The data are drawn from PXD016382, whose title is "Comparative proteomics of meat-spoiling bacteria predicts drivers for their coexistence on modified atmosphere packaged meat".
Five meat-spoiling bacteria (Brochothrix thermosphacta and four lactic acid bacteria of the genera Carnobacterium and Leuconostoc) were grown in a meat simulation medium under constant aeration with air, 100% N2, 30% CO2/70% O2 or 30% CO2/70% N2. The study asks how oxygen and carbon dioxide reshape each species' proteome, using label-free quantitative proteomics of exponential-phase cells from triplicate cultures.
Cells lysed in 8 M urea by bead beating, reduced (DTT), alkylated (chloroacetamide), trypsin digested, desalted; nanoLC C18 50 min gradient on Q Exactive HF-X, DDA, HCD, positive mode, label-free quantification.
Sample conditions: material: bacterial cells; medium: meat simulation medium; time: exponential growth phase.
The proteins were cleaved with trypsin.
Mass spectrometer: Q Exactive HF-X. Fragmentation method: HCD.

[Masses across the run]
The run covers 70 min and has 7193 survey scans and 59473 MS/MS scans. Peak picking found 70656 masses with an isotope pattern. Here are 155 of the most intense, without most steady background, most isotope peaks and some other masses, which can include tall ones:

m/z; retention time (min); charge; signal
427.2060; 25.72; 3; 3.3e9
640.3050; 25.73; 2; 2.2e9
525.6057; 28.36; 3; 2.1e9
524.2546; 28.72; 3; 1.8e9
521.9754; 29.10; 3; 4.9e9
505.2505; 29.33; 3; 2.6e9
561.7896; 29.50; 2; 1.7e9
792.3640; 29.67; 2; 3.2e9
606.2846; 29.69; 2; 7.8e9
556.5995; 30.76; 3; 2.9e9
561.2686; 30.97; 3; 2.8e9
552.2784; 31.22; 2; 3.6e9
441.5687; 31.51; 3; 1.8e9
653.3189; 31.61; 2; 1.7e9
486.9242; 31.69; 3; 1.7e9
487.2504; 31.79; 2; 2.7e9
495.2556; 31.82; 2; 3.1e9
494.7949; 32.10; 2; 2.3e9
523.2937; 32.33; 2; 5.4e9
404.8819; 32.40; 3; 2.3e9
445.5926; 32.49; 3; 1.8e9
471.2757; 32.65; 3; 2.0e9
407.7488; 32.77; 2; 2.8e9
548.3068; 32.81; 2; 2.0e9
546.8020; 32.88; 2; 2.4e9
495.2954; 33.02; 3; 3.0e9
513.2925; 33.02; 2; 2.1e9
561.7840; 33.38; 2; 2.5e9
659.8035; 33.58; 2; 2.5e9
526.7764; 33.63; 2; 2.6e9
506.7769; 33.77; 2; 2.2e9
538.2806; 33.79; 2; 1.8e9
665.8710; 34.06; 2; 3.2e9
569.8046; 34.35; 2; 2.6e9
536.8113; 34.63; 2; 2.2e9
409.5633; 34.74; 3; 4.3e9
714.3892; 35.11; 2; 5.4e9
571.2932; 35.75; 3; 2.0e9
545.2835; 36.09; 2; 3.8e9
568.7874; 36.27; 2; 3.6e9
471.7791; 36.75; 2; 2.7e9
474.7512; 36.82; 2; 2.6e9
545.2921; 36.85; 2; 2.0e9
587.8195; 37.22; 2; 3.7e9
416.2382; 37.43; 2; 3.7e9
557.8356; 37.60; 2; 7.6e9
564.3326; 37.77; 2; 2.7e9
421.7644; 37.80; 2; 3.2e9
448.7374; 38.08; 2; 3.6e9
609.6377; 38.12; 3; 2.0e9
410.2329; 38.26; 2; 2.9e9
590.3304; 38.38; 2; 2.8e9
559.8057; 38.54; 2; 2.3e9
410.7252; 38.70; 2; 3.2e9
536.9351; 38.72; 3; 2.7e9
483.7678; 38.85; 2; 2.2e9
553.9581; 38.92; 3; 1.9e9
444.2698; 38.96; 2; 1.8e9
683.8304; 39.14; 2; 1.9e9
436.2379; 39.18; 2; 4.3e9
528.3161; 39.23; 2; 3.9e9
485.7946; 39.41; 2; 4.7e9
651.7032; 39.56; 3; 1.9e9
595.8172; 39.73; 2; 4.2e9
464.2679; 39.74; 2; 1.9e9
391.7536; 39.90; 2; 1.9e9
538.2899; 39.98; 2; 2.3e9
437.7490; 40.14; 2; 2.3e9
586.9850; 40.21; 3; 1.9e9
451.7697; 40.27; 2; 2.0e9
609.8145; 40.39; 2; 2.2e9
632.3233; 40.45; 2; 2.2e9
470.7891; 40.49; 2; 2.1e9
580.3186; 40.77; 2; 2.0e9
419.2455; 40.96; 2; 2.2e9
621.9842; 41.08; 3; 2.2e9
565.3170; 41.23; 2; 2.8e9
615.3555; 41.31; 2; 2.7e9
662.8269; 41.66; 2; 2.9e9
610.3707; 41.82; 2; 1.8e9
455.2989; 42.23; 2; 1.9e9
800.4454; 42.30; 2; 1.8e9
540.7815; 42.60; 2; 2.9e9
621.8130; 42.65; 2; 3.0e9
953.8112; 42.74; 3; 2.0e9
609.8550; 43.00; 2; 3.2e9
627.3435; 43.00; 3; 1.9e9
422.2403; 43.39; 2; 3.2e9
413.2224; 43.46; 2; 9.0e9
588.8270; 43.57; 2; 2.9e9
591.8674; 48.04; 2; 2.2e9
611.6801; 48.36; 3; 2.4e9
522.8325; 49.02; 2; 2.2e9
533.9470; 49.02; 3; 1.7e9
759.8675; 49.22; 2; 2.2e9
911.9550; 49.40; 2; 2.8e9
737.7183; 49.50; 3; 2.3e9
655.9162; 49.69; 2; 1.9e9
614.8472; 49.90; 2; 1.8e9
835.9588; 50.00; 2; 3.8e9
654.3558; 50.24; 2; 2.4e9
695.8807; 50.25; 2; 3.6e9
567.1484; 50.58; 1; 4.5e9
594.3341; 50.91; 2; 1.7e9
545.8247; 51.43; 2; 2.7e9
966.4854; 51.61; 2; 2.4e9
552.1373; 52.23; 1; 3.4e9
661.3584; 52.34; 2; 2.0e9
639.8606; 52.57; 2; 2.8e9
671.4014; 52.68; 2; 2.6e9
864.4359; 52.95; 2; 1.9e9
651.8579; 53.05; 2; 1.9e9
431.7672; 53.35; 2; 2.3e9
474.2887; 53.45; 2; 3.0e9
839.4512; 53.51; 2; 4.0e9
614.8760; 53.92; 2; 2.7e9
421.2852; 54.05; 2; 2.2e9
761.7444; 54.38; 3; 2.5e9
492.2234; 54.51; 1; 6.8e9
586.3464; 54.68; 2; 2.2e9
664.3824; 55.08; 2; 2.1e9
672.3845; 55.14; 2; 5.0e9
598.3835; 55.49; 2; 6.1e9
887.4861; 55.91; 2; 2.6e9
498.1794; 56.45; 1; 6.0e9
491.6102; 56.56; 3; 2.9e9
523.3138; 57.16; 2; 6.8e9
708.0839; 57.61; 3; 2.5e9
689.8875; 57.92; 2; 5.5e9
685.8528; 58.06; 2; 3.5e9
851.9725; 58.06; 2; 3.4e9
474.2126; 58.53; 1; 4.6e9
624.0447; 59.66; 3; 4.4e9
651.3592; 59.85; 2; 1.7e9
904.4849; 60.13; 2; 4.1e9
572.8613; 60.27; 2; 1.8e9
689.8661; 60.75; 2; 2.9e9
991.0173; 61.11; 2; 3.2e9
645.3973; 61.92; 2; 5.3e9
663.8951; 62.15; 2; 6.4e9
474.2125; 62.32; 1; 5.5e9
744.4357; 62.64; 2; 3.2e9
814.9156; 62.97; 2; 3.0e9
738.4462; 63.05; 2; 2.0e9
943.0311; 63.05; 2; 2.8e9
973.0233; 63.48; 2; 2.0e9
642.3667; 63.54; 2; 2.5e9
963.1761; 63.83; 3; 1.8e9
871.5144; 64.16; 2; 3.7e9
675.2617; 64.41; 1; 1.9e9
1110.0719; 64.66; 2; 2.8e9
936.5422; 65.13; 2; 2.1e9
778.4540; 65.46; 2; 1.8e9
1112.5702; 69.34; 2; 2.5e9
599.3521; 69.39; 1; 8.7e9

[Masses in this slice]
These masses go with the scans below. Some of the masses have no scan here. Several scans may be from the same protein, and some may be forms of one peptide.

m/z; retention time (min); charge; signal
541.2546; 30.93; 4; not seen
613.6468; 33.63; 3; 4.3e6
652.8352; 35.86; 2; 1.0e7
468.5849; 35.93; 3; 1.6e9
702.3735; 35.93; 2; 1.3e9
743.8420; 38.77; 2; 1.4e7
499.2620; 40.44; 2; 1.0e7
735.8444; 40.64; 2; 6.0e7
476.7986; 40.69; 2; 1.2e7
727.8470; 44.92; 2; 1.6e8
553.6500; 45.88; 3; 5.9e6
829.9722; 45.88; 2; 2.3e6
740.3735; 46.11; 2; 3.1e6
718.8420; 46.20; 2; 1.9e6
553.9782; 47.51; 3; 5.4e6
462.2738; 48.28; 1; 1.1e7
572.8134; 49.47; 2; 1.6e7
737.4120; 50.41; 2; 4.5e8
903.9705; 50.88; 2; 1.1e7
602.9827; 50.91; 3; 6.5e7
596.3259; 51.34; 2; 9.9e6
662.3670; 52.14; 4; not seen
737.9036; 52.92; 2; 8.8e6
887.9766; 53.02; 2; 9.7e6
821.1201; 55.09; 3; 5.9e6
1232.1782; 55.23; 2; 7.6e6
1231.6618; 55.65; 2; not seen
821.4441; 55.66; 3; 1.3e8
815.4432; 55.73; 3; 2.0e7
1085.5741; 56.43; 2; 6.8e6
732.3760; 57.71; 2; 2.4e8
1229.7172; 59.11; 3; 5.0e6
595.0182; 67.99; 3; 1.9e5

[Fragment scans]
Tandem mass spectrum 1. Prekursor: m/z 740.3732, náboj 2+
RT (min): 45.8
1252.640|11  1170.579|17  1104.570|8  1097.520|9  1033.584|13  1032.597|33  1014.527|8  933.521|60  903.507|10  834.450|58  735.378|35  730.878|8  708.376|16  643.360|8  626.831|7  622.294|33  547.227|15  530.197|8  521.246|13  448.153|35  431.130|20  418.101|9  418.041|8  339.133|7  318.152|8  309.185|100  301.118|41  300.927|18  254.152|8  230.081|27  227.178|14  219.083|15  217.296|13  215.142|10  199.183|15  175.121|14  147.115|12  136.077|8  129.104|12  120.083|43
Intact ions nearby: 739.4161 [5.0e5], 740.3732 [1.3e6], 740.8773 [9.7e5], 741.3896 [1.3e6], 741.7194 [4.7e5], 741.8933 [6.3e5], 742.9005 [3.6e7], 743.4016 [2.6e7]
Leading candidate: DNAM(+15.99)VVVITNMEK, 0.99
Source protein: PTS N-acetylglucosamine transporter subunit IIABC (CKN69_05690, A0A5E9H5C4)
Assignments:
mz,ion
129.10,y1-H2O
147.12,y1
215.14,int IT
219.08,int AM(+15.99)
230.08,b2
301.12,b3
318.15,int AM(+15.99)V
431.13,b4-NH3
448.15,b4
521.25,y4
530.20,b5-NH3
547.23,b5
622.29,y5
708.38,prec-CH4SO(2+)
735.38,y6
834.45,y7
933.52,y8
1032.60,y9

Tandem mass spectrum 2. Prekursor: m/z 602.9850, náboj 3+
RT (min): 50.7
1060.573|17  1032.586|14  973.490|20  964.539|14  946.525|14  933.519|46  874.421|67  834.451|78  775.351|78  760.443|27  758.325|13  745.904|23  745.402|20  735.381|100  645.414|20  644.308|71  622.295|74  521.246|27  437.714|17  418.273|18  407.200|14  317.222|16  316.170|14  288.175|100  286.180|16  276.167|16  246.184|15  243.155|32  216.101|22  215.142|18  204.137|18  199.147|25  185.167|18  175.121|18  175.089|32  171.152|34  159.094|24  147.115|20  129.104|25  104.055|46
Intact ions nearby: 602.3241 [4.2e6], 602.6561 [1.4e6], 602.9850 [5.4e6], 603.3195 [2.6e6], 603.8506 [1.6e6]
Relative to scan 1, the neutral mass is about 327.20 Da heavier. The peaks in common include that scan's y1, y4, y5, y6, y7, y8 and y9. Moved by the same mass: that scan's b4 to 775.35 (b8 here), b5 to 874.42 (b9 here).
Leading candidate: AAGKDNAM(+15.99)VVVITNMEK, 0.99
Source protein: PTS N-acetylglucosamine transporter subunit IIABC (CKN69_05690, A0A5E9H5C4)
Assignments:
mz,ion
104.06,imm(M)
129.10,y1-H2O
147.12,y1
171.15,int VV-CO
199.15,int VV
215.14,int IT
216.10,int TN
407.20,y3
437.71,b9(2+)
521.25,y4
622.30,y5
735.38,y6
758.33,b8-NH3
775.35,b8
834.45,y7
874.42,b9
933.52,y8
973.49,b10
1032.59,y9

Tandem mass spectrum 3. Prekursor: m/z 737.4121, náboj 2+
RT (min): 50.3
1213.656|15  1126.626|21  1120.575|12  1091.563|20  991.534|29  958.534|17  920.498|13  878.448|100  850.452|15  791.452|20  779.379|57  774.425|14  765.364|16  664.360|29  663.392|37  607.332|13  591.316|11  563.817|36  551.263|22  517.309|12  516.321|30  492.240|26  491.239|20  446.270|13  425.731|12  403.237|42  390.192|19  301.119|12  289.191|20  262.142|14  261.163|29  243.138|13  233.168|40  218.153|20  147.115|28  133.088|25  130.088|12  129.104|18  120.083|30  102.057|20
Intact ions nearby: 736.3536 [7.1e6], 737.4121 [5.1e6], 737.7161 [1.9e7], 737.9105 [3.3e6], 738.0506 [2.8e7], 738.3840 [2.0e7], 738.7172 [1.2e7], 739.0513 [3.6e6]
Leading candidate: LFSPANGEVIAIDK, 0.90
Source protein: PTS N-acetylglucosamine transporter subunit IIABC (CKN69_05690, A0A5E9H5C4)
Assignments:
mz,ion
102.06,imm(E)
120.08,imm(F)
129.10,y1-H2O
130.09,y1-NH3
147.12,y1
233.17,a2
261.16,b2
262.14,y2
301.12,int NGE
446.27,y4
563.82,y11(2+)
607.33,y12(2+)
958.53,y9
1126.63,y11
1213.66,y12
Looks chimeric with: LGEHNIDVLEGNEQFINAAK (3+), giving y2 218.15, y3 289.19, y4 403.24, y5 516.32, b5 551.26, y6 663.39, b7 779.38, y7 791.45, b8 878.45, y8 920.50, b9 991.53, y10 1091.56, b10 1120.58

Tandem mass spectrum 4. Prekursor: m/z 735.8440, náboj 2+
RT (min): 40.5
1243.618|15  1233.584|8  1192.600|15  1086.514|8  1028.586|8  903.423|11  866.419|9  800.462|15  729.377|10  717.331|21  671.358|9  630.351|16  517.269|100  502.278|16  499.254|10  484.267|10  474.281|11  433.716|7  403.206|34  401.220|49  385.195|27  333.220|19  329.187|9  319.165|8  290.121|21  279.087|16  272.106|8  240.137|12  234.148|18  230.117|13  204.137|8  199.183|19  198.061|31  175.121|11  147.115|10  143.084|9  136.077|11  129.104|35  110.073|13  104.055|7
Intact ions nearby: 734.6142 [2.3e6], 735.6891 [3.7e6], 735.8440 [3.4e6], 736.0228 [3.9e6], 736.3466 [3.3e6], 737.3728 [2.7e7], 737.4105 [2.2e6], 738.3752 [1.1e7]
Leading candidate: M(+15.99)MGDGYAVIPTDGK, 0.50; alternatively MM(+15.99)GDGYAVIPTDGK, 0.45
Too few site-determining ions to place the modification firmly.
Source protein: PTS N-acetylglucosamine transporter subunit IIABC (CKN69_05690, A0A5E9H5C4)
Assignments for the leading candidate:
mz,ion
104.06,imm(M)
129.10,y1-H2O
136.08,imm(Y)
147.12,y1
204.14,y2
279.09,b2
319.17,y3
499.25,y5-H2O
517.27,y5
630.35,y6
800.46,y8
1192.60,y12

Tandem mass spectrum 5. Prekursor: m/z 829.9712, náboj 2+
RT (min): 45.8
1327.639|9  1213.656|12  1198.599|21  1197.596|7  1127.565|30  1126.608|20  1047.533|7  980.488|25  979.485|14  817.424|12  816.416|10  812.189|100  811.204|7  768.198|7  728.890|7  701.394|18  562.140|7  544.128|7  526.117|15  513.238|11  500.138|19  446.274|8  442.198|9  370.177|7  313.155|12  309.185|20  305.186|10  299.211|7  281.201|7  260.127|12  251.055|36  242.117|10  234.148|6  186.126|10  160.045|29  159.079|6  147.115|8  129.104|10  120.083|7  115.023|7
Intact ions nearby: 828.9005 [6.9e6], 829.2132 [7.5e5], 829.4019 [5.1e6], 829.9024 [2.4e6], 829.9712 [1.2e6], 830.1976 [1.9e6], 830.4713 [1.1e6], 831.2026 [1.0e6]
Against scan 3, this peptide measures about 185.12 Da heavier. Shared peaks include that scan's y1 and y11. Shifted by that mass: scan 3's b2 to 446.27 (b4 here).
Leading candidate: GKLFSPANGEVIAIDK, 0.90
Source protein: PTS N-acetylglucosamine transporter subunit IIABC (CKN69_05690, A0A5E9H5C4)
Assignments:
mz,ion
120.08,imm(F)
147.12,y1
186.13,b2
281.20,b3-H2O
299.21,b3
446.27,b4
701.39,b7
728.89,y14-NH3(2+)
1126.61,y11
1213.66,b12

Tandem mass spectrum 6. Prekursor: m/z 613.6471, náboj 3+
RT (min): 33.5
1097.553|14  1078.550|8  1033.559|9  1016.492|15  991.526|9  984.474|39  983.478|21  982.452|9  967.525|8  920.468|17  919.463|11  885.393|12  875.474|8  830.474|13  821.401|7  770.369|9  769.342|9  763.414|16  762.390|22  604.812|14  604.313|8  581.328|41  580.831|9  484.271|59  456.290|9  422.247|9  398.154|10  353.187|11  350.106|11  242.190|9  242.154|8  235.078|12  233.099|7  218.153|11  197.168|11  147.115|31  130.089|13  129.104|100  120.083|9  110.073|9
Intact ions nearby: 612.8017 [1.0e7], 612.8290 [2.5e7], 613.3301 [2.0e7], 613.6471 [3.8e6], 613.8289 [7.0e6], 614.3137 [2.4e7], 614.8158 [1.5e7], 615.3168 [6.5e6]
Leading candidate: no peptide assigned

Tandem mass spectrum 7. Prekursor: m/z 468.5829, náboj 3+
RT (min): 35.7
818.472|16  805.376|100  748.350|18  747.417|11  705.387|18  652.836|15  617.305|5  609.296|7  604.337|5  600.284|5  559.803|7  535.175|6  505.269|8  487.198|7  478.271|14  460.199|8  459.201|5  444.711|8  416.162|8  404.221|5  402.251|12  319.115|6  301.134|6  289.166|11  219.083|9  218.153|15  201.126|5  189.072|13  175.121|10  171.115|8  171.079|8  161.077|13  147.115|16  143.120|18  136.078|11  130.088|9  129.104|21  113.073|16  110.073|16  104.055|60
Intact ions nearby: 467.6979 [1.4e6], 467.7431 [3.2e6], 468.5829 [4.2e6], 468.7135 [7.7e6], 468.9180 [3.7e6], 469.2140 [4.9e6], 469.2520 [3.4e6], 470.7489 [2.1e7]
Leading candidate: VADYHLTVTGEAK, 0.99
Source protein: PTS N-acetylglucosamine transporter subunit IIABC (CKN69_05690, A0A5E9H5C4)
Assignments:
mz,ion
110.07,imm(H)
129.10,y1-H2O
130.09,y1-NH3
136.08,imm(Y)
143.12,a2
147.12,y1
171.12,b2
201.13,y2-NH3
218.15,y2
404.22,y4
416.16,int DYH
478.27,y9(2+)
487.20,int ADYH
505.27,y5
559.80,y10(2+)
604.34,y6
652.84,y12(2+)
705.39,y7
818.47,y8

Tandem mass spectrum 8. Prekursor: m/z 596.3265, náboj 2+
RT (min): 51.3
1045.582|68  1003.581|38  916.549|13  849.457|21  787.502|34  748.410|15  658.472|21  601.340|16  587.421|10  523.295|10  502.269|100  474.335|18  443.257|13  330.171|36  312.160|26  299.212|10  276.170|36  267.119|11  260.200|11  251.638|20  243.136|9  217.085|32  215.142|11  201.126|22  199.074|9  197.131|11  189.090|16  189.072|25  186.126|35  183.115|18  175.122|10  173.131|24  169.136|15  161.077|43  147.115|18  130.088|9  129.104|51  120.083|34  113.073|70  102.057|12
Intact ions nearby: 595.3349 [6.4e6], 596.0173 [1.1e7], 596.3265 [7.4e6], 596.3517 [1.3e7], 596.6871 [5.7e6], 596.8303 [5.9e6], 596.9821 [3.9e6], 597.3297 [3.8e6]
Leading candidate: GMSEEALTLIK, 0.99
Source protein: SorC family transcriptional regulator (CKN69_00540, A0A2R7ZY99)
Assignments:
mz,ion
102.06,imm(E)
129.10,y1-H2O
130.09,y1-NH3
147.12,y1
161.08,a2
189.07,b2
260.20,y2
474.34,y4
587.42,y5
787.50,y7
916.55,y8
1003.58,y9

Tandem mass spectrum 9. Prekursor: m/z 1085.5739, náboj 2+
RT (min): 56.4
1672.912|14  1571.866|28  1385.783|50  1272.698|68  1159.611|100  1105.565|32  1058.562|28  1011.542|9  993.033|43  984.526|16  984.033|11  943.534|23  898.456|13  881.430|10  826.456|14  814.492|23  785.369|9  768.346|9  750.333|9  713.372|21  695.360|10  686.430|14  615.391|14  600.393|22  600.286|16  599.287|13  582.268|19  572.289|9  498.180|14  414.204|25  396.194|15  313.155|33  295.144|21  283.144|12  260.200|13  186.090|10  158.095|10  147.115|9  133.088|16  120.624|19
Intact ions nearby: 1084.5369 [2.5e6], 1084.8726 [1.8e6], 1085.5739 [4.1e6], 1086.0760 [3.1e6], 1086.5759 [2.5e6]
Leading candidate: NAPSQTWLITDEGAANQILK, 0.99
Source protein: SorC family transcriptional regulator (CKN69_00540, A0A2R7ZY99)
Assignments:
mz,ion
147.12,y1
158.10,a2
186.09,b2
260.20,y2
283.14,b3
295.14,int PSQ-H2O
313.16,int PSQ
414.20,int PSQT
599.29,b6
600.29,int PSQTW
615.39,y5
686.43,y6
713.37,int PSQTWL
768.35,b7-NH3
785.37,b7
814.49,y8
881.43,b8-NH3
898.46,b8
943.53,y9
984.03,y18-H2O(2+)
984.53,y18-NH3(2+)
993.03,y18(2+)
1011.54,b9
1058.56,y10
1159.61,y11
1272.70,y12
1385.78,y13
1571.87,y14
1672.91,y15

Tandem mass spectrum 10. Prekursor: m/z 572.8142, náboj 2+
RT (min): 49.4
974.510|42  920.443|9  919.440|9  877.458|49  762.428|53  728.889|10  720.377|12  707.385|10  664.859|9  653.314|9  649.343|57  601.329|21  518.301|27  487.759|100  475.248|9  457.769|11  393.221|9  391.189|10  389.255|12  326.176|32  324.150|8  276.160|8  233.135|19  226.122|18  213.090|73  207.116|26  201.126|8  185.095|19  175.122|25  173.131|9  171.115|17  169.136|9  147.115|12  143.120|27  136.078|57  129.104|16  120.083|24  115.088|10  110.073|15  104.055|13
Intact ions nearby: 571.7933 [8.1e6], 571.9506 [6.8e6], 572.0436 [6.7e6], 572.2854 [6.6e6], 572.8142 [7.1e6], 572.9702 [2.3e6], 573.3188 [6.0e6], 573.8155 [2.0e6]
Leading candidate: VAPDIMETLR, 0.99
Source protein: SorC family transcriptional regulator (CKN69_00540, A0A2R7ZY99)
Assignments:
mz,ion
104.06,imm(M)
143.12,a2
171.12,b2
175.12,y1
185.10,int PD-CO
213.09,int PD
326.18,int PDI
389.26,y3
487.76,y8(2+)
518.30,y4
649.34,y5
762.43,y6
877.46,y7
974.51,y8

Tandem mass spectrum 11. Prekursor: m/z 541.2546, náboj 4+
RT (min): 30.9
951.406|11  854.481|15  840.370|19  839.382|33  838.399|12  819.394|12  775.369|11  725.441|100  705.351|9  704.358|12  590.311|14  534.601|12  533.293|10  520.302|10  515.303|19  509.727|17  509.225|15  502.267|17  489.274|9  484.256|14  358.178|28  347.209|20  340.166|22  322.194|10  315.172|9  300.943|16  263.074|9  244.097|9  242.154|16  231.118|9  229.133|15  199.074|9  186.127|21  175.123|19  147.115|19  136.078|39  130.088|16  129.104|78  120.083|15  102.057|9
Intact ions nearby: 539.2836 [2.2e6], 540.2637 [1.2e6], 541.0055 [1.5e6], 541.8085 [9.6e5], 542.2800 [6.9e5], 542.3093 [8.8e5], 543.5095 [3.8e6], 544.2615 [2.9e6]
Leading candidate: no confident match

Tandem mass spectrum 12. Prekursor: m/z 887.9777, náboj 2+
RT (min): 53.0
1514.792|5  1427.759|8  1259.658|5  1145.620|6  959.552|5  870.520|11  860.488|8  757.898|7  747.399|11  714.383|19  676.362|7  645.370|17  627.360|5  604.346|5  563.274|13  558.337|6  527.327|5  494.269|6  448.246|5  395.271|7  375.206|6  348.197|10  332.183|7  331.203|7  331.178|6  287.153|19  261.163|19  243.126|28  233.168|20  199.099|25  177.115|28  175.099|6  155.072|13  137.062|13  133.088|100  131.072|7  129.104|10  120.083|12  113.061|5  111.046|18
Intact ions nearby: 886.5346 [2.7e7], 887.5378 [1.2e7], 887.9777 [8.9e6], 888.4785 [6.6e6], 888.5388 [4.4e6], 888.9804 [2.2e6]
Compared with scan 3, the neutral mass is about 301.13 Da heavier. The peaks in common include scan 3's b2. Moved by the same mass: that scan's y1 to 448.25 (y4 here), y2 to 563.27 (y5 here), y4 to 747.40 (y7 here), y9 to 1259.66 (y12 here), y11 to 1427.76 (y14 here).
Leading candidate: LFSPANGEVIAIDKVSD, 0.99
Source protein: PTS N-acetylglucosamine transporter subunit IIABC (CKN69_05690, A0A5E9H5C4)
Assignments:
mz,ion
120.08,imm(F)
233.17,a2
261.16,b2
348.20,b3
448.25,y4
563.27,y5
676.36,y6
714.38,y14(2+)
747.40,y7
757.90,y15(2+)
860.49,y8
959.55,y9
1145.62,y11
1259.66,y12
1427.76,y14
1514.79,y15

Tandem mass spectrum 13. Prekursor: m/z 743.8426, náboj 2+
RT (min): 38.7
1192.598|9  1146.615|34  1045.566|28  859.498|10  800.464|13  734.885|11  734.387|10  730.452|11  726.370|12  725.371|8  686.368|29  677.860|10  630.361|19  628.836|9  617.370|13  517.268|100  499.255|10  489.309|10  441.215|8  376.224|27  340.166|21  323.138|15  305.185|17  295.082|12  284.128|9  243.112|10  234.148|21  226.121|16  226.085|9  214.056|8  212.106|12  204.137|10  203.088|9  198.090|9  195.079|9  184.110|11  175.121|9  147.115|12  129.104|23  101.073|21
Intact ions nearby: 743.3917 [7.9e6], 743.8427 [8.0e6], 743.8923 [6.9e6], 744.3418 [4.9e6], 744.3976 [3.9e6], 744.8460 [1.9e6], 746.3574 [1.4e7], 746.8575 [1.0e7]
Leading candidate: M(+15.99)M(+15.99)GDGYAVIPTDGK, 0.90
Source protein: PTS N-acetylglucosamine transporter subunit IIABC (CKN69_05690, A0A5E9H5C4)
Assignments:
mz,ion
129.10,y1-H2O
147.12,y1
204.14,y2
295.08,b2
499.26,y5-H2O
517.27,y5
800.46,y8
1192.60,y12

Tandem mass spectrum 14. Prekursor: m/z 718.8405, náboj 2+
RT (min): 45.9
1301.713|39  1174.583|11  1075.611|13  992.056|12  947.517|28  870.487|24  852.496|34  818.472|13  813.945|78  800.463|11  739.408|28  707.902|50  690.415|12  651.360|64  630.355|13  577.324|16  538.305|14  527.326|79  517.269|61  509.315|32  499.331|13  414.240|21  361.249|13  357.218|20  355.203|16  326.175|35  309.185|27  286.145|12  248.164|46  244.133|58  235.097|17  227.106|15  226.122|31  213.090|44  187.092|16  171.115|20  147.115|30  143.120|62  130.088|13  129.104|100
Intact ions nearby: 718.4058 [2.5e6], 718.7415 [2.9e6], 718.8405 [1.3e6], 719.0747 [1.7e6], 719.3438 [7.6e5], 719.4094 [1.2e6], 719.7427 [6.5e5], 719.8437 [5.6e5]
Leading candidate: MMGD(-18.01)GYAVIPTDGK, 0.35
Source protein: PTS N-acetylglucosamine transporter subunit IIABC (CKN69_05690, A0A5E9H5C4), if the peptide is right
Assignments:
mz,ion
129.10,y1-H2O
130.09,y1-NH3
147.12,y1
235.10,a2
517.27,y5
630.36,y6
800.46,y8
1174.58,y12

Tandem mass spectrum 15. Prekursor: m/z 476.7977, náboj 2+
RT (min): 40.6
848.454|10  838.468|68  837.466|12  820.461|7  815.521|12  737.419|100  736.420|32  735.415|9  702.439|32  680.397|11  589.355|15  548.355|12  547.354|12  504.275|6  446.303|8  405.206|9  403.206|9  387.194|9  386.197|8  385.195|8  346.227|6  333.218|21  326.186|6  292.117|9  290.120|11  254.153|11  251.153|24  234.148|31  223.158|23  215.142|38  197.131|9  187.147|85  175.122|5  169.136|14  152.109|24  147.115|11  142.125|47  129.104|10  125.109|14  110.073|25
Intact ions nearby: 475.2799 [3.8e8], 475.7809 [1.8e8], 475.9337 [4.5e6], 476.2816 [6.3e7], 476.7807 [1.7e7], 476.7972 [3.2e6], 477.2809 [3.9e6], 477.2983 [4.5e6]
Leading candidate: HLIFVPAR, 0.99
Source protein: SorC family transcriptional regulator (CKN69_00540, A0A2R7ZY99)
Assignments:
mz,ion
110.07,imm(H)
175.12,y1
223.16,a2
251.15,b2
326.19,y3-NH3
346.23,b3-H2O
589.36,y5
702.44,y6
815.52,y7
Looks chimeric with: LTGMTLVSK (2+), giving y1 147.12, b2 215.14, y2 234.15, y3 333.22, b4 403.21, y4 446.30, y5 547.35, y7 735.42

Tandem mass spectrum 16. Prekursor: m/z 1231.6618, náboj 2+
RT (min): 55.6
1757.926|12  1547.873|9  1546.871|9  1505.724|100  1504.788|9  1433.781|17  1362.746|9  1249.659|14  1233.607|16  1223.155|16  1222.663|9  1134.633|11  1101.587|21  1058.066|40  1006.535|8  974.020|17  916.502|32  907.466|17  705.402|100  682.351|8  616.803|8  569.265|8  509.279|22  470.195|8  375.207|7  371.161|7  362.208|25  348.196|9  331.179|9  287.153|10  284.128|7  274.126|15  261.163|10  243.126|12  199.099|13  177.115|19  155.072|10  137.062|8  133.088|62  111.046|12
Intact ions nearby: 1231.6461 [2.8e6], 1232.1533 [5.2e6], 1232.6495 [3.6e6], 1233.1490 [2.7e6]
Relative to scan 12, this peptide measures about 687.37 Da heavier. Shared peaks include that scan's b2 and b3. Moved by the same mass, divided by the ion's charge: scan 12's y14(2+) to 1058.07 (y20(2+) here), y15(2+) to 1101.59 (y21(2+) here).
Leading candidate: LFSPAN(+0.98)GEVIAIDKVSDPVFSQK, 0.95
Source protein: PTS N-acetylglucosamine transporter subunit IIABC (CKN69_05690, A0A5E9H5C4)
Assignments:
mz,ion
261.16,b2
284.13,int PAN(+0.98)
348.20,b3
362.21,y3
371.16,int SPAN(+0.98)
470.20,int PAN(+0.98)GE
509.28,y4
569.27,int PAN(+0.98)GEV
705.40,y6
907.47,y8
916.50,y17(2+)
974.02,y18(2+)
1006.54,y9
1058.07,y20(2+)
1101.59,y21(2+)
1134.63,y10
1222.66,prec-H2O(2+)
1223.16,prec-NH3(2+)
1249.66,y11
1362.75,y12
1433.78,y13
1546.87,y14
1547.87,y14 iso1
1757.93,b17

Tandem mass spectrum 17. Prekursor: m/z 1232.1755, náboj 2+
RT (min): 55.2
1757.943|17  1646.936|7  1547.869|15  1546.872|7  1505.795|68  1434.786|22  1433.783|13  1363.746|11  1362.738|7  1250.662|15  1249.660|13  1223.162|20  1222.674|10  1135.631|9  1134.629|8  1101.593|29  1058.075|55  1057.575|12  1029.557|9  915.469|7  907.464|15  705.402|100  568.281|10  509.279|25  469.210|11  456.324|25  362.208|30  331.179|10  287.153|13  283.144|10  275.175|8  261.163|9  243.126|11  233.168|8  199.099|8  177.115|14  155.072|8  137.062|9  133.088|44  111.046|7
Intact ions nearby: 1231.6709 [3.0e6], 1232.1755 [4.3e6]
Leading candidate: LFSPANGEVIAIDKVSDPVFSQK via the M+2 peak, 0.95
Source protein: PTS N-acetylglucosamine transporter subunit IIABC (CKN69_05690, A0A5E9H5C4)
Assignments:
mz,ion
233.17,a2
261.16,b2
275.18,y2
283.14,int PAN
362.21,y3
469.21,int PANGE
509.28,y4
568.28,int PANGEV
705.40,y6
907.46,y8
915.47,b9
1057.58,y20(2+)
1058.08,y20(2+) iso1
1134.63,y10
1135.63,y10 iso1
1249.66,y11
1250.66,y11 iso1
1362.74,y12
1363.75,y12 iso1
1433.78,y13
1434.79,y13 iso1
1546.87,y14
1547.87,y14 iso1
1757.94,y16-NH3

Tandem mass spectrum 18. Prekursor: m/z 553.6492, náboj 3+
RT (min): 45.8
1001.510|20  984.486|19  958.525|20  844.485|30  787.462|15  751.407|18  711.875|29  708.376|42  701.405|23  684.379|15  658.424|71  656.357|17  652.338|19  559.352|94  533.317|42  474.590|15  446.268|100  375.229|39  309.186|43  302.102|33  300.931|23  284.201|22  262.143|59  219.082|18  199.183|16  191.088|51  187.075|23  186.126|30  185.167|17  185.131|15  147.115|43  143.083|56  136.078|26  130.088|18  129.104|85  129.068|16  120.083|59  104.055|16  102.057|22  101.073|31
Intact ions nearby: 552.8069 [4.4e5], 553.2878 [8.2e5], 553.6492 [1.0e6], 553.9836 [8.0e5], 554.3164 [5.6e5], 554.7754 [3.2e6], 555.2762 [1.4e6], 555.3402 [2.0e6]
The same neutral mass as scan 5, in a different charge state and at about the same time. Recurring here: that scan's b2, b7 and y1.
Leading candidate: GKLFSPANGEVIAIDK, 0.99
Source protein: PTS N-acetylglucosamine transporter subunit IIABC (CKN69_05690, A0A5E9H5C4)
Assignments:
mz,ion
102.06,imm(E)
120.08,imm(F)
129.10,y1-H2O
130.09,y1-NH3
147.12,y1
185.13,int IA
186.13,b2
187.08,int GE
262.14,y2
284.20,int VIA
375.23,y3
446.27,y4
533.32,b5
559.35,y5
658.42,y6
684.38,b7-NH3
701.41,b7
787.46,y7
844.49,y8
958.53,y9
984.49,b10-NH3
1001.51,b10

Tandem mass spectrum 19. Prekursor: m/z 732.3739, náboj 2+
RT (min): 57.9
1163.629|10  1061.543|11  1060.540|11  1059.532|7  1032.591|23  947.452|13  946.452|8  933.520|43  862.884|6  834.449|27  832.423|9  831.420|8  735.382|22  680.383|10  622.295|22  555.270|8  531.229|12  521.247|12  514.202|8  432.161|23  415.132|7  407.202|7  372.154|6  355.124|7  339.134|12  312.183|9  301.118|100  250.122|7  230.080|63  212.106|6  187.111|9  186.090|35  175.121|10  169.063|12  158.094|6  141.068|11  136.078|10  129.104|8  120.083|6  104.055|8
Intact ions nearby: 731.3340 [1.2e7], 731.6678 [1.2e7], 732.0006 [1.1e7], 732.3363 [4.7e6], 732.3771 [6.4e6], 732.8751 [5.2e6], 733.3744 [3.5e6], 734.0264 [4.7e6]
Compared with scan 1, this peptide measures about 16.00 Da lighter. Recurring here: that scan's b2, b3, y4, y5, y6, y7, y8 and y9. Moved by the same mass: scan 1's b4 to 432.16, b5 to 531.23.
Leading candidate: DNAMVVVITNMEK, 0.99
Source protein: PTS N-acetylglucosamine transporter subunit IIABC (CKN69_05690, A0A5E9H5C4)
Assignments:
mz,ion
104.06,imm(M)
129.10,y1-H2O
230.08,b2
301.12,b3
407.20,y3
415.13,b4-NH3
432.16,b4
514.20,b5-NH3
521.25,y4
531.23,b5
622.30,y5
735.38,y6
834.45,y7
933.52,y8
1032.59,y9
1163.63,y10
Looks chimeric with: ANADVSDMDDVLDYLNEHR (3+), giving y1 175.12, b2 186.09, y2 312.18, b4 372.15, y4 555.27, y6 831.42, y7 946.45, y8 1059.53

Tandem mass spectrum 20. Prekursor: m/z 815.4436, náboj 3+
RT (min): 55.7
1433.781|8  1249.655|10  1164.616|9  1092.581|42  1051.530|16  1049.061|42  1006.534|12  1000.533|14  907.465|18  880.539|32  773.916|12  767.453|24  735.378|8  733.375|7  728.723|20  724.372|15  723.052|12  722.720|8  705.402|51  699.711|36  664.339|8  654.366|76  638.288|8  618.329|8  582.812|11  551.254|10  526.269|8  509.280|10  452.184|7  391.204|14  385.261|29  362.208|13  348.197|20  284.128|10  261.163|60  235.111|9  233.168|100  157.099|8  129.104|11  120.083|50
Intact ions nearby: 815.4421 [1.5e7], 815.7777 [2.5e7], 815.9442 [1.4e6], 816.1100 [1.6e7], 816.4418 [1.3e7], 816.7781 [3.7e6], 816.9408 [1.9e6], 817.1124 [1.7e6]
Against scan 16, this peptide measures about 18.00 Da lighter. Shared peaks include that scan's b3, y3, y4, y6, y8, y9, y11 and y13. Shifted by that mass, divided by the ion's charge: scan 16's y20(2+) to 1049.06, y21(2+) to 1092.58.
Leading candidate: LFSPAN(-17.03)GEVIAIDKVSDPVFSQK, 0.65
Source protein: PTS N-acetylglucosamine transporter subunit IIABC (CKN69_05690, A0A5E9H5C4), if the peptide is right
Assignments:
mz,ion
120.08,imm(F)
129.10,y1-H2O
233.17,a2
235.11,int FS
261.16,b2
348.20,b3
362.21,y3
452.18,int PAN(-17.03)GE
509.28,y4
551.25,int PAN(-17.03)GEV
699.71,y20(3+)
705.40,y6
728.72,y21(3+)
907.47,y8
1000.53,y19(2+)
1006.53,y9
1049.06,y20(2+)
1092.58,y21(2+)
1249.66,y11
1433.78,y13

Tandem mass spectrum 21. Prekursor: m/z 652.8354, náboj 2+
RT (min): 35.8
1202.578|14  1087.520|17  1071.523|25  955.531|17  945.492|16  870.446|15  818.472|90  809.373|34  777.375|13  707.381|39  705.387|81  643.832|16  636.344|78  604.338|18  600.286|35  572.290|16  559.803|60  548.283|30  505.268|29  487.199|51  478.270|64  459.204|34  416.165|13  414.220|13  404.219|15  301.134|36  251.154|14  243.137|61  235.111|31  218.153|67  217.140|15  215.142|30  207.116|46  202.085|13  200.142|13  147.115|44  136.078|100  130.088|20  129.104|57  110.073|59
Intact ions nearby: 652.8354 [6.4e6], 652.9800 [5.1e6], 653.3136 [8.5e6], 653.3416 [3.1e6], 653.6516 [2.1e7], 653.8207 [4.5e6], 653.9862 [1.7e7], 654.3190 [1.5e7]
Compared with scan 7, this peptide measures about 99.07 Da lighter. The peaks in common include that scan's y2, y4, y5, y6, y7, y8, y9(2+) and y10(2+).
Leading candidate: ADYHLTVTGEAK, 0.99
Source protein: PTS N-acetylglucosamine transporter subunit IIABC (CKN69_05690, A0A5E9H5C4)
Assignments:
mz,ion
110.07,imm(H)
129.10,y1-H2O
130.09,y1-NH3
136.08,imm(Y)
147.12,y1
200.14,y2-H2O
215.14,int LT
218.15,y2
251.15,int HL
301.13,int YH
404.22,y4
414.22,int YHL
416.17,int DYH
459.20,a4
478.27,y9(2+)
487.20,b4
505.27,y5
559.80,y10(2+)
572.29,a5
600.29,b5
604.34,y6
643.83,prec-H2O(2+)
705.39,y7
818.47,y8
955.53,y9
1087.52,b10

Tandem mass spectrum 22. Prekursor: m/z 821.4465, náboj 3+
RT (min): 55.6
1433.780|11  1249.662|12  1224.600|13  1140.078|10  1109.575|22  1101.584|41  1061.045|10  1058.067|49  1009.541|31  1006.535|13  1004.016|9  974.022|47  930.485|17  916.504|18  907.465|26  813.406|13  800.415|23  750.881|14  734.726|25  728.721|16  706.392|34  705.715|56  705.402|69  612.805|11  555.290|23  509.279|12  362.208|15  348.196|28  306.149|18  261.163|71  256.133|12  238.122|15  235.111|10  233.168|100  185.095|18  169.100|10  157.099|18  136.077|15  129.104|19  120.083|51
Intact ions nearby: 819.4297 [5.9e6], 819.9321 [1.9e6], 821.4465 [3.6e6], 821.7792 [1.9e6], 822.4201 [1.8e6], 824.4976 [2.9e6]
Same neutral mass as scan 16, in a different charge state and at about the same time. Recurring here: that scan's y8, y9, y11, y13, y17(2+), y18(2+), y20(2+) and y21(2+).
Leading candidate: LFSPAN(+0.98)GEVIAIDKVSDPVFSQK, 0.98
Source protein: PTS N-acetylglucosamine transporter subunit IIABC (CKN69_05690, A0A5E9H5C4)
Assignments:
mz,ion
120.08,imm(F)
129.10,y1-H2O
157.10,int SP-CO
169.10,int PA
185.10,int SP
233.17,a2
235.11,int FS
238.12,int SPA-H2O
256.13,int SPA
261.16,b2
348.20,b3
362.21,y3
509.28,y4
705.40,y6
705.72,y20(3+)
734.73,y21(3+)
907.47,y8
916.50,y17(2+)
974.02,y18(2+)
1006.54,y9
1009.54,y19(2+)
1058.07,y20(2+)
1101.58,y21(2+)
1249.66,y11
1433.78,y13

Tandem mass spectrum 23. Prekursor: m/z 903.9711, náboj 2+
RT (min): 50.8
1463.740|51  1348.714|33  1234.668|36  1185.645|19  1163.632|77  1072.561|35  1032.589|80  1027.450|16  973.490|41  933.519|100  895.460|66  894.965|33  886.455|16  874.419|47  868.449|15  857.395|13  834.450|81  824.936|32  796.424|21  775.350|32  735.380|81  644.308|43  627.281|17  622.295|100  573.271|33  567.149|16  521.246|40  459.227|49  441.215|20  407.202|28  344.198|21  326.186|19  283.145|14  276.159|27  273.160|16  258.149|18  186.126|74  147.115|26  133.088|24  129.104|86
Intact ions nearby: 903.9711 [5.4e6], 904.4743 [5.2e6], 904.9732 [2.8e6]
Same neutral mass as scan 2, at another charge and at about the same time. The peaks in common include that scan's y1, y3, y4, y5, y6, y7, y8 and y9.
Leading candidate: AAGKDNAM(+15.99)VVVITNMEK, 0.99
Source protein: PTS N-acetylglucosamine transporter subunit IIABC (CKN69_05690, A0A5E9H5C4)
Assignments:
mz,ion
129.10,y1-H2O
147.12,y1
186.13,int GK
258.15,y2-H2O
276.16,y2
407.20,y3
521.25,y4
622.30,y5
735.38,y6
775.35,b8
834.45,y7
857.40,b9-NH3
868.45,y16(2+)
874.42,b9
894.97,prec-H2O(2+)
895.46,prec-NH3(2+)
933.52,y8
973.49,b10
1032.59,y9
1072.56,b11
1185.65,b12

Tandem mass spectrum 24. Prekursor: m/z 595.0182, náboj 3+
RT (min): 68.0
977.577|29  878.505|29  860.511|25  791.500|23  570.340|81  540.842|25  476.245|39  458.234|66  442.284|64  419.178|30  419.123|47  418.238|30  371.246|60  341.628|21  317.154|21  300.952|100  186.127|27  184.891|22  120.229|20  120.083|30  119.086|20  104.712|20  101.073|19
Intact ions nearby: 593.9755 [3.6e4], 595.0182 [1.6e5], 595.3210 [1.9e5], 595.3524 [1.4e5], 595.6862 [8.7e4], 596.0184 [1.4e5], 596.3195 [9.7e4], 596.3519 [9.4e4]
Leading candidate: no reliable match

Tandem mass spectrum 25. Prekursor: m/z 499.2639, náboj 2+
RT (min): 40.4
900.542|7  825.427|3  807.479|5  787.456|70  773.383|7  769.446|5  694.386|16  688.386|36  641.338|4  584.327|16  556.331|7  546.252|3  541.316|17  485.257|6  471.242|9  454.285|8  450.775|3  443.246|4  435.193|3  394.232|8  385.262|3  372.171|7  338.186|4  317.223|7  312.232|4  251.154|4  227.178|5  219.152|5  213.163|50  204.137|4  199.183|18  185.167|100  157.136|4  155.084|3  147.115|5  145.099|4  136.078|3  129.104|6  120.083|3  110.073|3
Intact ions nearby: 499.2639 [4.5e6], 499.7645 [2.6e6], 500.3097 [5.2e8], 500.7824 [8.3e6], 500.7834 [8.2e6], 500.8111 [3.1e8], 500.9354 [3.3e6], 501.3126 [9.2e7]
Leading candidate: ATAIEAYMK, 0.90
Source protein: SorC family transcriptional regulator (CKN69_00540, A0A2R7ZY99)
Assignments:
mz,ion
136.08,imm(Y)
145.10,a2
147.12,y1
155.08,b2-H2O
825.43,y7

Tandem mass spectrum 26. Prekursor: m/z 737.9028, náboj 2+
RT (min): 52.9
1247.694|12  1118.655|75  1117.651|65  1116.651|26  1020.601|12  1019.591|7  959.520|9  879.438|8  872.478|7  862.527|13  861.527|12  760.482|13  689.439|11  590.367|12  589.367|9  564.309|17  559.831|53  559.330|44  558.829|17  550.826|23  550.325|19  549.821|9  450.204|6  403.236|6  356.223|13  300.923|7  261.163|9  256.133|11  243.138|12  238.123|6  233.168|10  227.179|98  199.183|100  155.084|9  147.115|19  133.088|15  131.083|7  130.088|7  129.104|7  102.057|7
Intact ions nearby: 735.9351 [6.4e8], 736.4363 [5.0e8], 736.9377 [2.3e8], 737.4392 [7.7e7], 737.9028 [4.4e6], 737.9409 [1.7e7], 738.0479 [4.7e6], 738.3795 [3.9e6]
Leading candidate: LFSPAN(+0.98)GEVIAIDK, 0.30
Source protein: PTS N-acetylglucosamine transporter subunit IIABC (CKN69_05690, A0A5E9H5C4), if the peptide is right
Assignments:
mz,ion
130.09,y1-NH3
147.12,y1
233.17,a2
261.16,b2
564.31,y11(2+)
959.52,y9

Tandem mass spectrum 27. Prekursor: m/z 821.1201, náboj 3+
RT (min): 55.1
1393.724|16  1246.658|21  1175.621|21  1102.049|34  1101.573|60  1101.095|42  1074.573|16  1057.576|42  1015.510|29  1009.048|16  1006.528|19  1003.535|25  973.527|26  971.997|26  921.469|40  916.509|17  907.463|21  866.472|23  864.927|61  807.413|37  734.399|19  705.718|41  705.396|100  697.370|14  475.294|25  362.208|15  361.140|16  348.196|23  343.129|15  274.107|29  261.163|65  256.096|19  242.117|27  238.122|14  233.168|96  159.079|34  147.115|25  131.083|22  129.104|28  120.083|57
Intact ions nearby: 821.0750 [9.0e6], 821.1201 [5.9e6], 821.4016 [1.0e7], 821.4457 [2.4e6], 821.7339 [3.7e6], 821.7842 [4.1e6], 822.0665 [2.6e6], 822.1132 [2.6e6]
Compared with scan 16, the neutral mass is about 0.97 Da lighter. Recurring here: that scan's b2, b3, y3, y6, y8, y9 and y17(2+). Shifted by that mass, divided by the ion's charge: that scan's y18(2+) to 973.53, y20(2+) to 1057.58, y21(2+) to 1101.10.
Leading candidate: LFSPANGEVIAIDKVSDPVFSQK, 0.90
Source protein: PTS N-acetylglucosamine transporter subunit IIABC (CKN69_05690, A0A5E9H5C4)
Assignments:
mz,ion
120.08,imm(F)
129.10,y1-H2O
147.12,y1
233.17,a2
261.16,b2
348.20,b3
362.21,y3
705.40,y6
734.40,y21(3+)
907.46,y8
916.51,y17(2+)
973.53,y18(2+)
1006.53,y9
1009.05,y19(2+)
1057.58,y20(2+)
1101.10,y21(2+)

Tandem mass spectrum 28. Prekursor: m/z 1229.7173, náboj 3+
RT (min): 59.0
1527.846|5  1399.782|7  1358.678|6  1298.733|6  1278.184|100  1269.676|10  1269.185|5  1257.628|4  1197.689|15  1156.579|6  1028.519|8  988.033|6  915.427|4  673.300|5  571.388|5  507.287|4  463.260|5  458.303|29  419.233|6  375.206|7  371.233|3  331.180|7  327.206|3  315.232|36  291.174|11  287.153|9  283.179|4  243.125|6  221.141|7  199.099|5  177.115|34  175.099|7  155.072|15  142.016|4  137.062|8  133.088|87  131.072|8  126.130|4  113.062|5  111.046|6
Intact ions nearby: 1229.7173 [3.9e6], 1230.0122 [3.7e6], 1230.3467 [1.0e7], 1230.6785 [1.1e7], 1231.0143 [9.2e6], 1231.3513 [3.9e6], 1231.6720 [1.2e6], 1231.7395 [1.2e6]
Leading candidate: none found

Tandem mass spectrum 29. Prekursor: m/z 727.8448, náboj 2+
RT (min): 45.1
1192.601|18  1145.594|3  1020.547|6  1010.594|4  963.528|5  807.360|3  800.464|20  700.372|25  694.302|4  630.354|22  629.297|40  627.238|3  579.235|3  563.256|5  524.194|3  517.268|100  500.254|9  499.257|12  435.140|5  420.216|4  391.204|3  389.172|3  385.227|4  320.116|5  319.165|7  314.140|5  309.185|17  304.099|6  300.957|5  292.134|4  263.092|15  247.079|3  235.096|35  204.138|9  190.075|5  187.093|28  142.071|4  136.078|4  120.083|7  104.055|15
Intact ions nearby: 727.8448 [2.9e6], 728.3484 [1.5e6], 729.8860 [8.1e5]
Relative to scan 13, this peptide measures about 32.00 Da lighter. Recurring here: that scan's y2, y5, y8 and y12. Moved by the same mass: scan 13's b2 to 263.09.
Leading candidate: MMGDGYAVIPTDGK, 0.99
Source protein: PTS N-acetylglucosamine transporter subunit IIABC (CKN69_05690, A0A5E9H5C4)
Assignments:
mz,ion
104.06,imm(M)
136.08,imm(Y)
204.14,y2
235.10,a2
263.09,b2
292.13,int GYA
304.10,int MGD
314.14,int PTD
319.17,y3
320.12,b3
391.20,int GYAV
420.22,y4
435.14,b4
499.26,y5-H2O
517.27,y5
630.35,y6
800.46,y8
963.53,y9
1020.55,y10
1192.60,y12

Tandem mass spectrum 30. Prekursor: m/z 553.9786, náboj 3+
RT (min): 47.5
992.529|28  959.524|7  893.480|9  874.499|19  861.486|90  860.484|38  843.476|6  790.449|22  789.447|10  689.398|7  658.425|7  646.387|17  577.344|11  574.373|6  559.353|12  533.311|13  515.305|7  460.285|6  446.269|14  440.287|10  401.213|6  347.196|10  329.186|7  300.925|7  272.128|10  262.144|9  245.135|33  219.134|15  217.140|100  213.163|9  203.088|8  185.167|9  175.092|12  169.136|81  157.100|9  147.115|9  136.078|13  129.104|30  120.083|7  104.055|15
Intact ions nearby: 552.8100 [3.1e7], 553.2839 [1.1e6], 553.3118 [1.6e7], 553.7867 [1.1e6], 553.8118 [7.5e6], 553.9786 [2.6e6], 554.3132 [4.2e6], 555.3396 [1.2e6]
Against scan 18, this peptide measures about 0.99 Da heavier. Shared peaks include scan 18's b5, y1, y2, y4, y5 and y6. Shifted by that mass: that scan's y9 to 959.52.
Leading candidate: GKLFSPAN(+0.98)GEVIAIDK, 0.85
Source protein: PTS N-acetylglucosamine transporter subunit IIABC (CKN69_05690, A0A5E9H5C4)
Assignments:
mz,ion
120.08,imm(F)
129.10,y1-H2O
147.12,y1
262.14,y2
446.27,y4
515.31,b5-H2O
533.31,b5
559.35,y5
658.43,y6
959.52,y9

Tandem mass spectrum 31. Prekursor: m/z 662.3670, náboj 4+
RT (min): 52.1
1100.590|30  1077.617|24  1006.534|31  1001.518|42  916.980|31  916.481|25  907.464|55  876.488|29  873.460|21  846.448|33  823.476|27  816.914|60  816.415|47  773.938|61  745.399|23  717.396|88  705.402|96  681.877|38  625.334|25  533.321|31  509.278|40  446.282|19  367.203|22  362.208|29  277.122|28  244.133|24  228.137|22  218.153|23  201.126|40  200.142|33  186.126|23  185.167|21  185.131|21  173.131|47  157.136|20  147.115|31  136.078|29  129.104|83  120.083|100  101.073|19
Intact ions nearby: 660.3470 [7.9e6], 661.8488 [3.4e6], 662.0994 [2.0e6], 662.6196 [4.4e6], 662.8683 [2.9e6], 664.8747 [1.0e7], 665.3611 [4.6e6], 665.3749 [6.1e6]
Against scan 27, this peptide measures about 185.10 Da heavier. The peaks in common include scan 27's y1, y3, y6, y8 and y9.
Leading candidate: GKLFSPANGEVIAIDKVSDPVFSQK, 0.99
Source protein: PTS N-acetylglucosamine transporter subunit IIABC (CKN69_05690, A0A5E9H5C4)
Assignments:
mz,ion
101.07,imm(Q)
120.08,imm(F)
129.10,y1-H2O
147.12,y1
157.14,int IA-CO
185.13,int IA
186.13,b2
244.13,int DK
362.21,y3
446.28,b4
509.28,y4
533.32,b5
625.33,y11(2+)
681.88,y12(2+)
705.40,y6
717.40,y13(2+)
773.94,y14(2+)
823.48,y15(2+)
907.46,y8
1001.52,b10
1006.53,y9
1100.59,b11

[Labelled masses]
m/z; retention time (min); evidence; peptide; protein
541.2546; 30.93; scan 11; unassigned; -
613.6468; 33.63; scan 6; unassigned; -
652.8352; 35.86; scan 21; ADYHLTVTGEAK; PTS N-acetylglucosamine transporter subunit IIABC (A0A5E9H5C4)
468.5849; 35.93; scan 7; VADYHLTVTGEAK; PTS N-acetylglucosamine transporter subunit IIABC (A0A5E9H5C4)
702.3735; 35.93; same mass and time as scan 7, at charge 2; VADYHLTVTGEAK; PTS N-acetylglucosamine transporter subunit IIABC (A0A5E9H5C4)
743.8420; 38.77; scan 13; M(+15.99)M(+15.99)GDGYAVIPTDGK; PTS N-acetylglucosamine transporter subunit IIABC (A0A5E9H5C4)
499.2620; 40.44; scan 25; ATAIEAYMK; SorC family transcriptional regulator (A0A2R7ZY99)
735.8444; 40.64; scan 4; M(+15.99)MGDGYAVIPTDGK (site uncertain); PTS N-acetylglucosamine transporter subunit IIABC (A0A5E9H5C4)
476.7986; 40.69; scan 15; HLIFVPAR; SorC family transcriptional regulator (A0A2R7ZY99)
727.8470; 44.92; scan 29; MMGDGYAVIPTDGK; PTS N-acetylglucosamine transporter subunit IIABC (A0A5E9H5C4)
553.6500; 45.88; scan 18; GKLFSPANGEVIAIDK; PTS N-acetylglucosamine transporter subunit IIABC (A0A5E9H5C4)
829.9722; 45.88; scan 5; GKLFSPANGEVIAIDK; PTS N-acetylglucosamine transporter subunit IIABC (A0A5E9H5C4)
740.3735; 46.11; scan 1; DNAM(+15.99)VVVITNMEK; PTS N-acetylglucosamine transporter subunit IIABC (A0A5E9H5C4)
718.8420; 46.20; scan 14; MMGD(-18.01)GYAVIPTDGK (only a guess); PTS N-acetylglucosamine transporter subunit IIABC (A0A5E9H5C4), if the peptide is right
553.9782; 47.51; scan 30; GKLFSPAN(+0.98)GEVIAIDK; PTS N-acetylglucosamine transporter subunit IIABC (A0A5E9H5C4)
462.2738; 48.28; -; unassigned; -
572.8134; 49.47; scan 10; VAPDIMETLR; SorC family transcriptional regulator (A0A2R7ZY99)
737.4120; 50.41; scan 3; LFSPANGEVIAIDK; PTS N-acetylglucosamine transporter subunit IIABC (A0A5E9H5C4)
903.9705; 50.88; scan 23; AAGKDNAM(+15.99)VVVITNMEK; PTS N-acetylglucosamine transporter subunit IIABC (A0A5E9H5C4)
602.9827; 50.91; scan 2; AAGKDNAM(+15.99)VVVITNMEK; PTS N-acetylglucosamine transporter subunit IIABC (A0A5E9H5C4)
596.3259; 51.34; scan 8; GMSEEALTLIK; SorC family transcriptional regulator (A0A2R7ZY99)
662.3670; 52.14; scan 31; GKLFSPANGEVIAIDKVSDPVFSQK; PTS N-acetylglucosamine transporter subunit IIABC (A0A5E9H5C4)
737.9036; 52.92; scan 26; LFSPAN(+0.98)GEVIAIDK (only a guess); PTS N-acetylglucosamine transporter subunit IIABC (A0A5E9H5C4), if the peptide is right
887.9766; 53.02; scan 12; LFSPANGEVIAIDKVSD; PTS N-acetylglucosamine transporter subunit IIABC (A0A5E9H5C4)
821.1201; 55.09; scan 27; LFSPANGEVIAIDKVSDPVFSQK; PTS N-acetylglucosamine transporter subunit IIABC (A0A5E9H5C4)
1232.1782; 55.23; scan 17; LFSPANGEVIAIDKVSDPVFSQK via the M+2 peak; PTS N-acetylglucosamine transporter subunit IIABC (A0A5E9H5C4)
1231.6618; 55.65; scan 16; LFSPAN(+0.98)GEVIAIDKVSDPVFSQK; PTS N-acetylglucosamine transporter subunit IIABC (A0A5E9H5C4)
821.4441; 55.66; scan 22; LFSPAN(+0.98)GEVIAIDKVSDPVFSQK; PTS N-acetylglucosamine transporter subunit IIABC (A0A5E9H5C4)
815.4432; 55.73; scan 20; LFSPAN(-17.03)GEVIAIDKVSDPVFSQK (uncertain); PTS N-acetylglucosamine transporter subunit IIABC (A0A5E9H5C4), if the peptide is right
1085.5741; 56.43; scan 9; NAPSQTWLITDEGAANQILK; SorC family transcriptional regulator (A0A2R7ZY99)
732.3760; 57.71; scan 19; DNAMVVVITNMEK; PTS N-acetylglucosamine transporter subunit IIABC (A0A5E9H5C4)
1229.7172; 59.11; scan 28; unassigned; -
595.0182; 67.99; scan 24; unassigned; -

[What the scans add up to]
- Scans 1, 2, 3, 4, 5, 7, 12, 13, 16, 17, 18, 19, 21, 22, 23, 27, 29, 30 and 31: 10 peptides of PTS N-acetylglucosamine transporter subunit IIABC (CKN69_05690, A0A5E9H5C4). These scans cover residues 19-57 and 128-157 of its 168 residues. Scans 14, 20 and 26 may belong here too.
- Scans 8, 9, 10, 15 and 25: 5 peptides of SorC family transcriptional regulator (CKN69_00540, A0A2R7ZY99). These scans cover residues 12-21, 171-178, 255-265 and 314-342 of its 346 residues.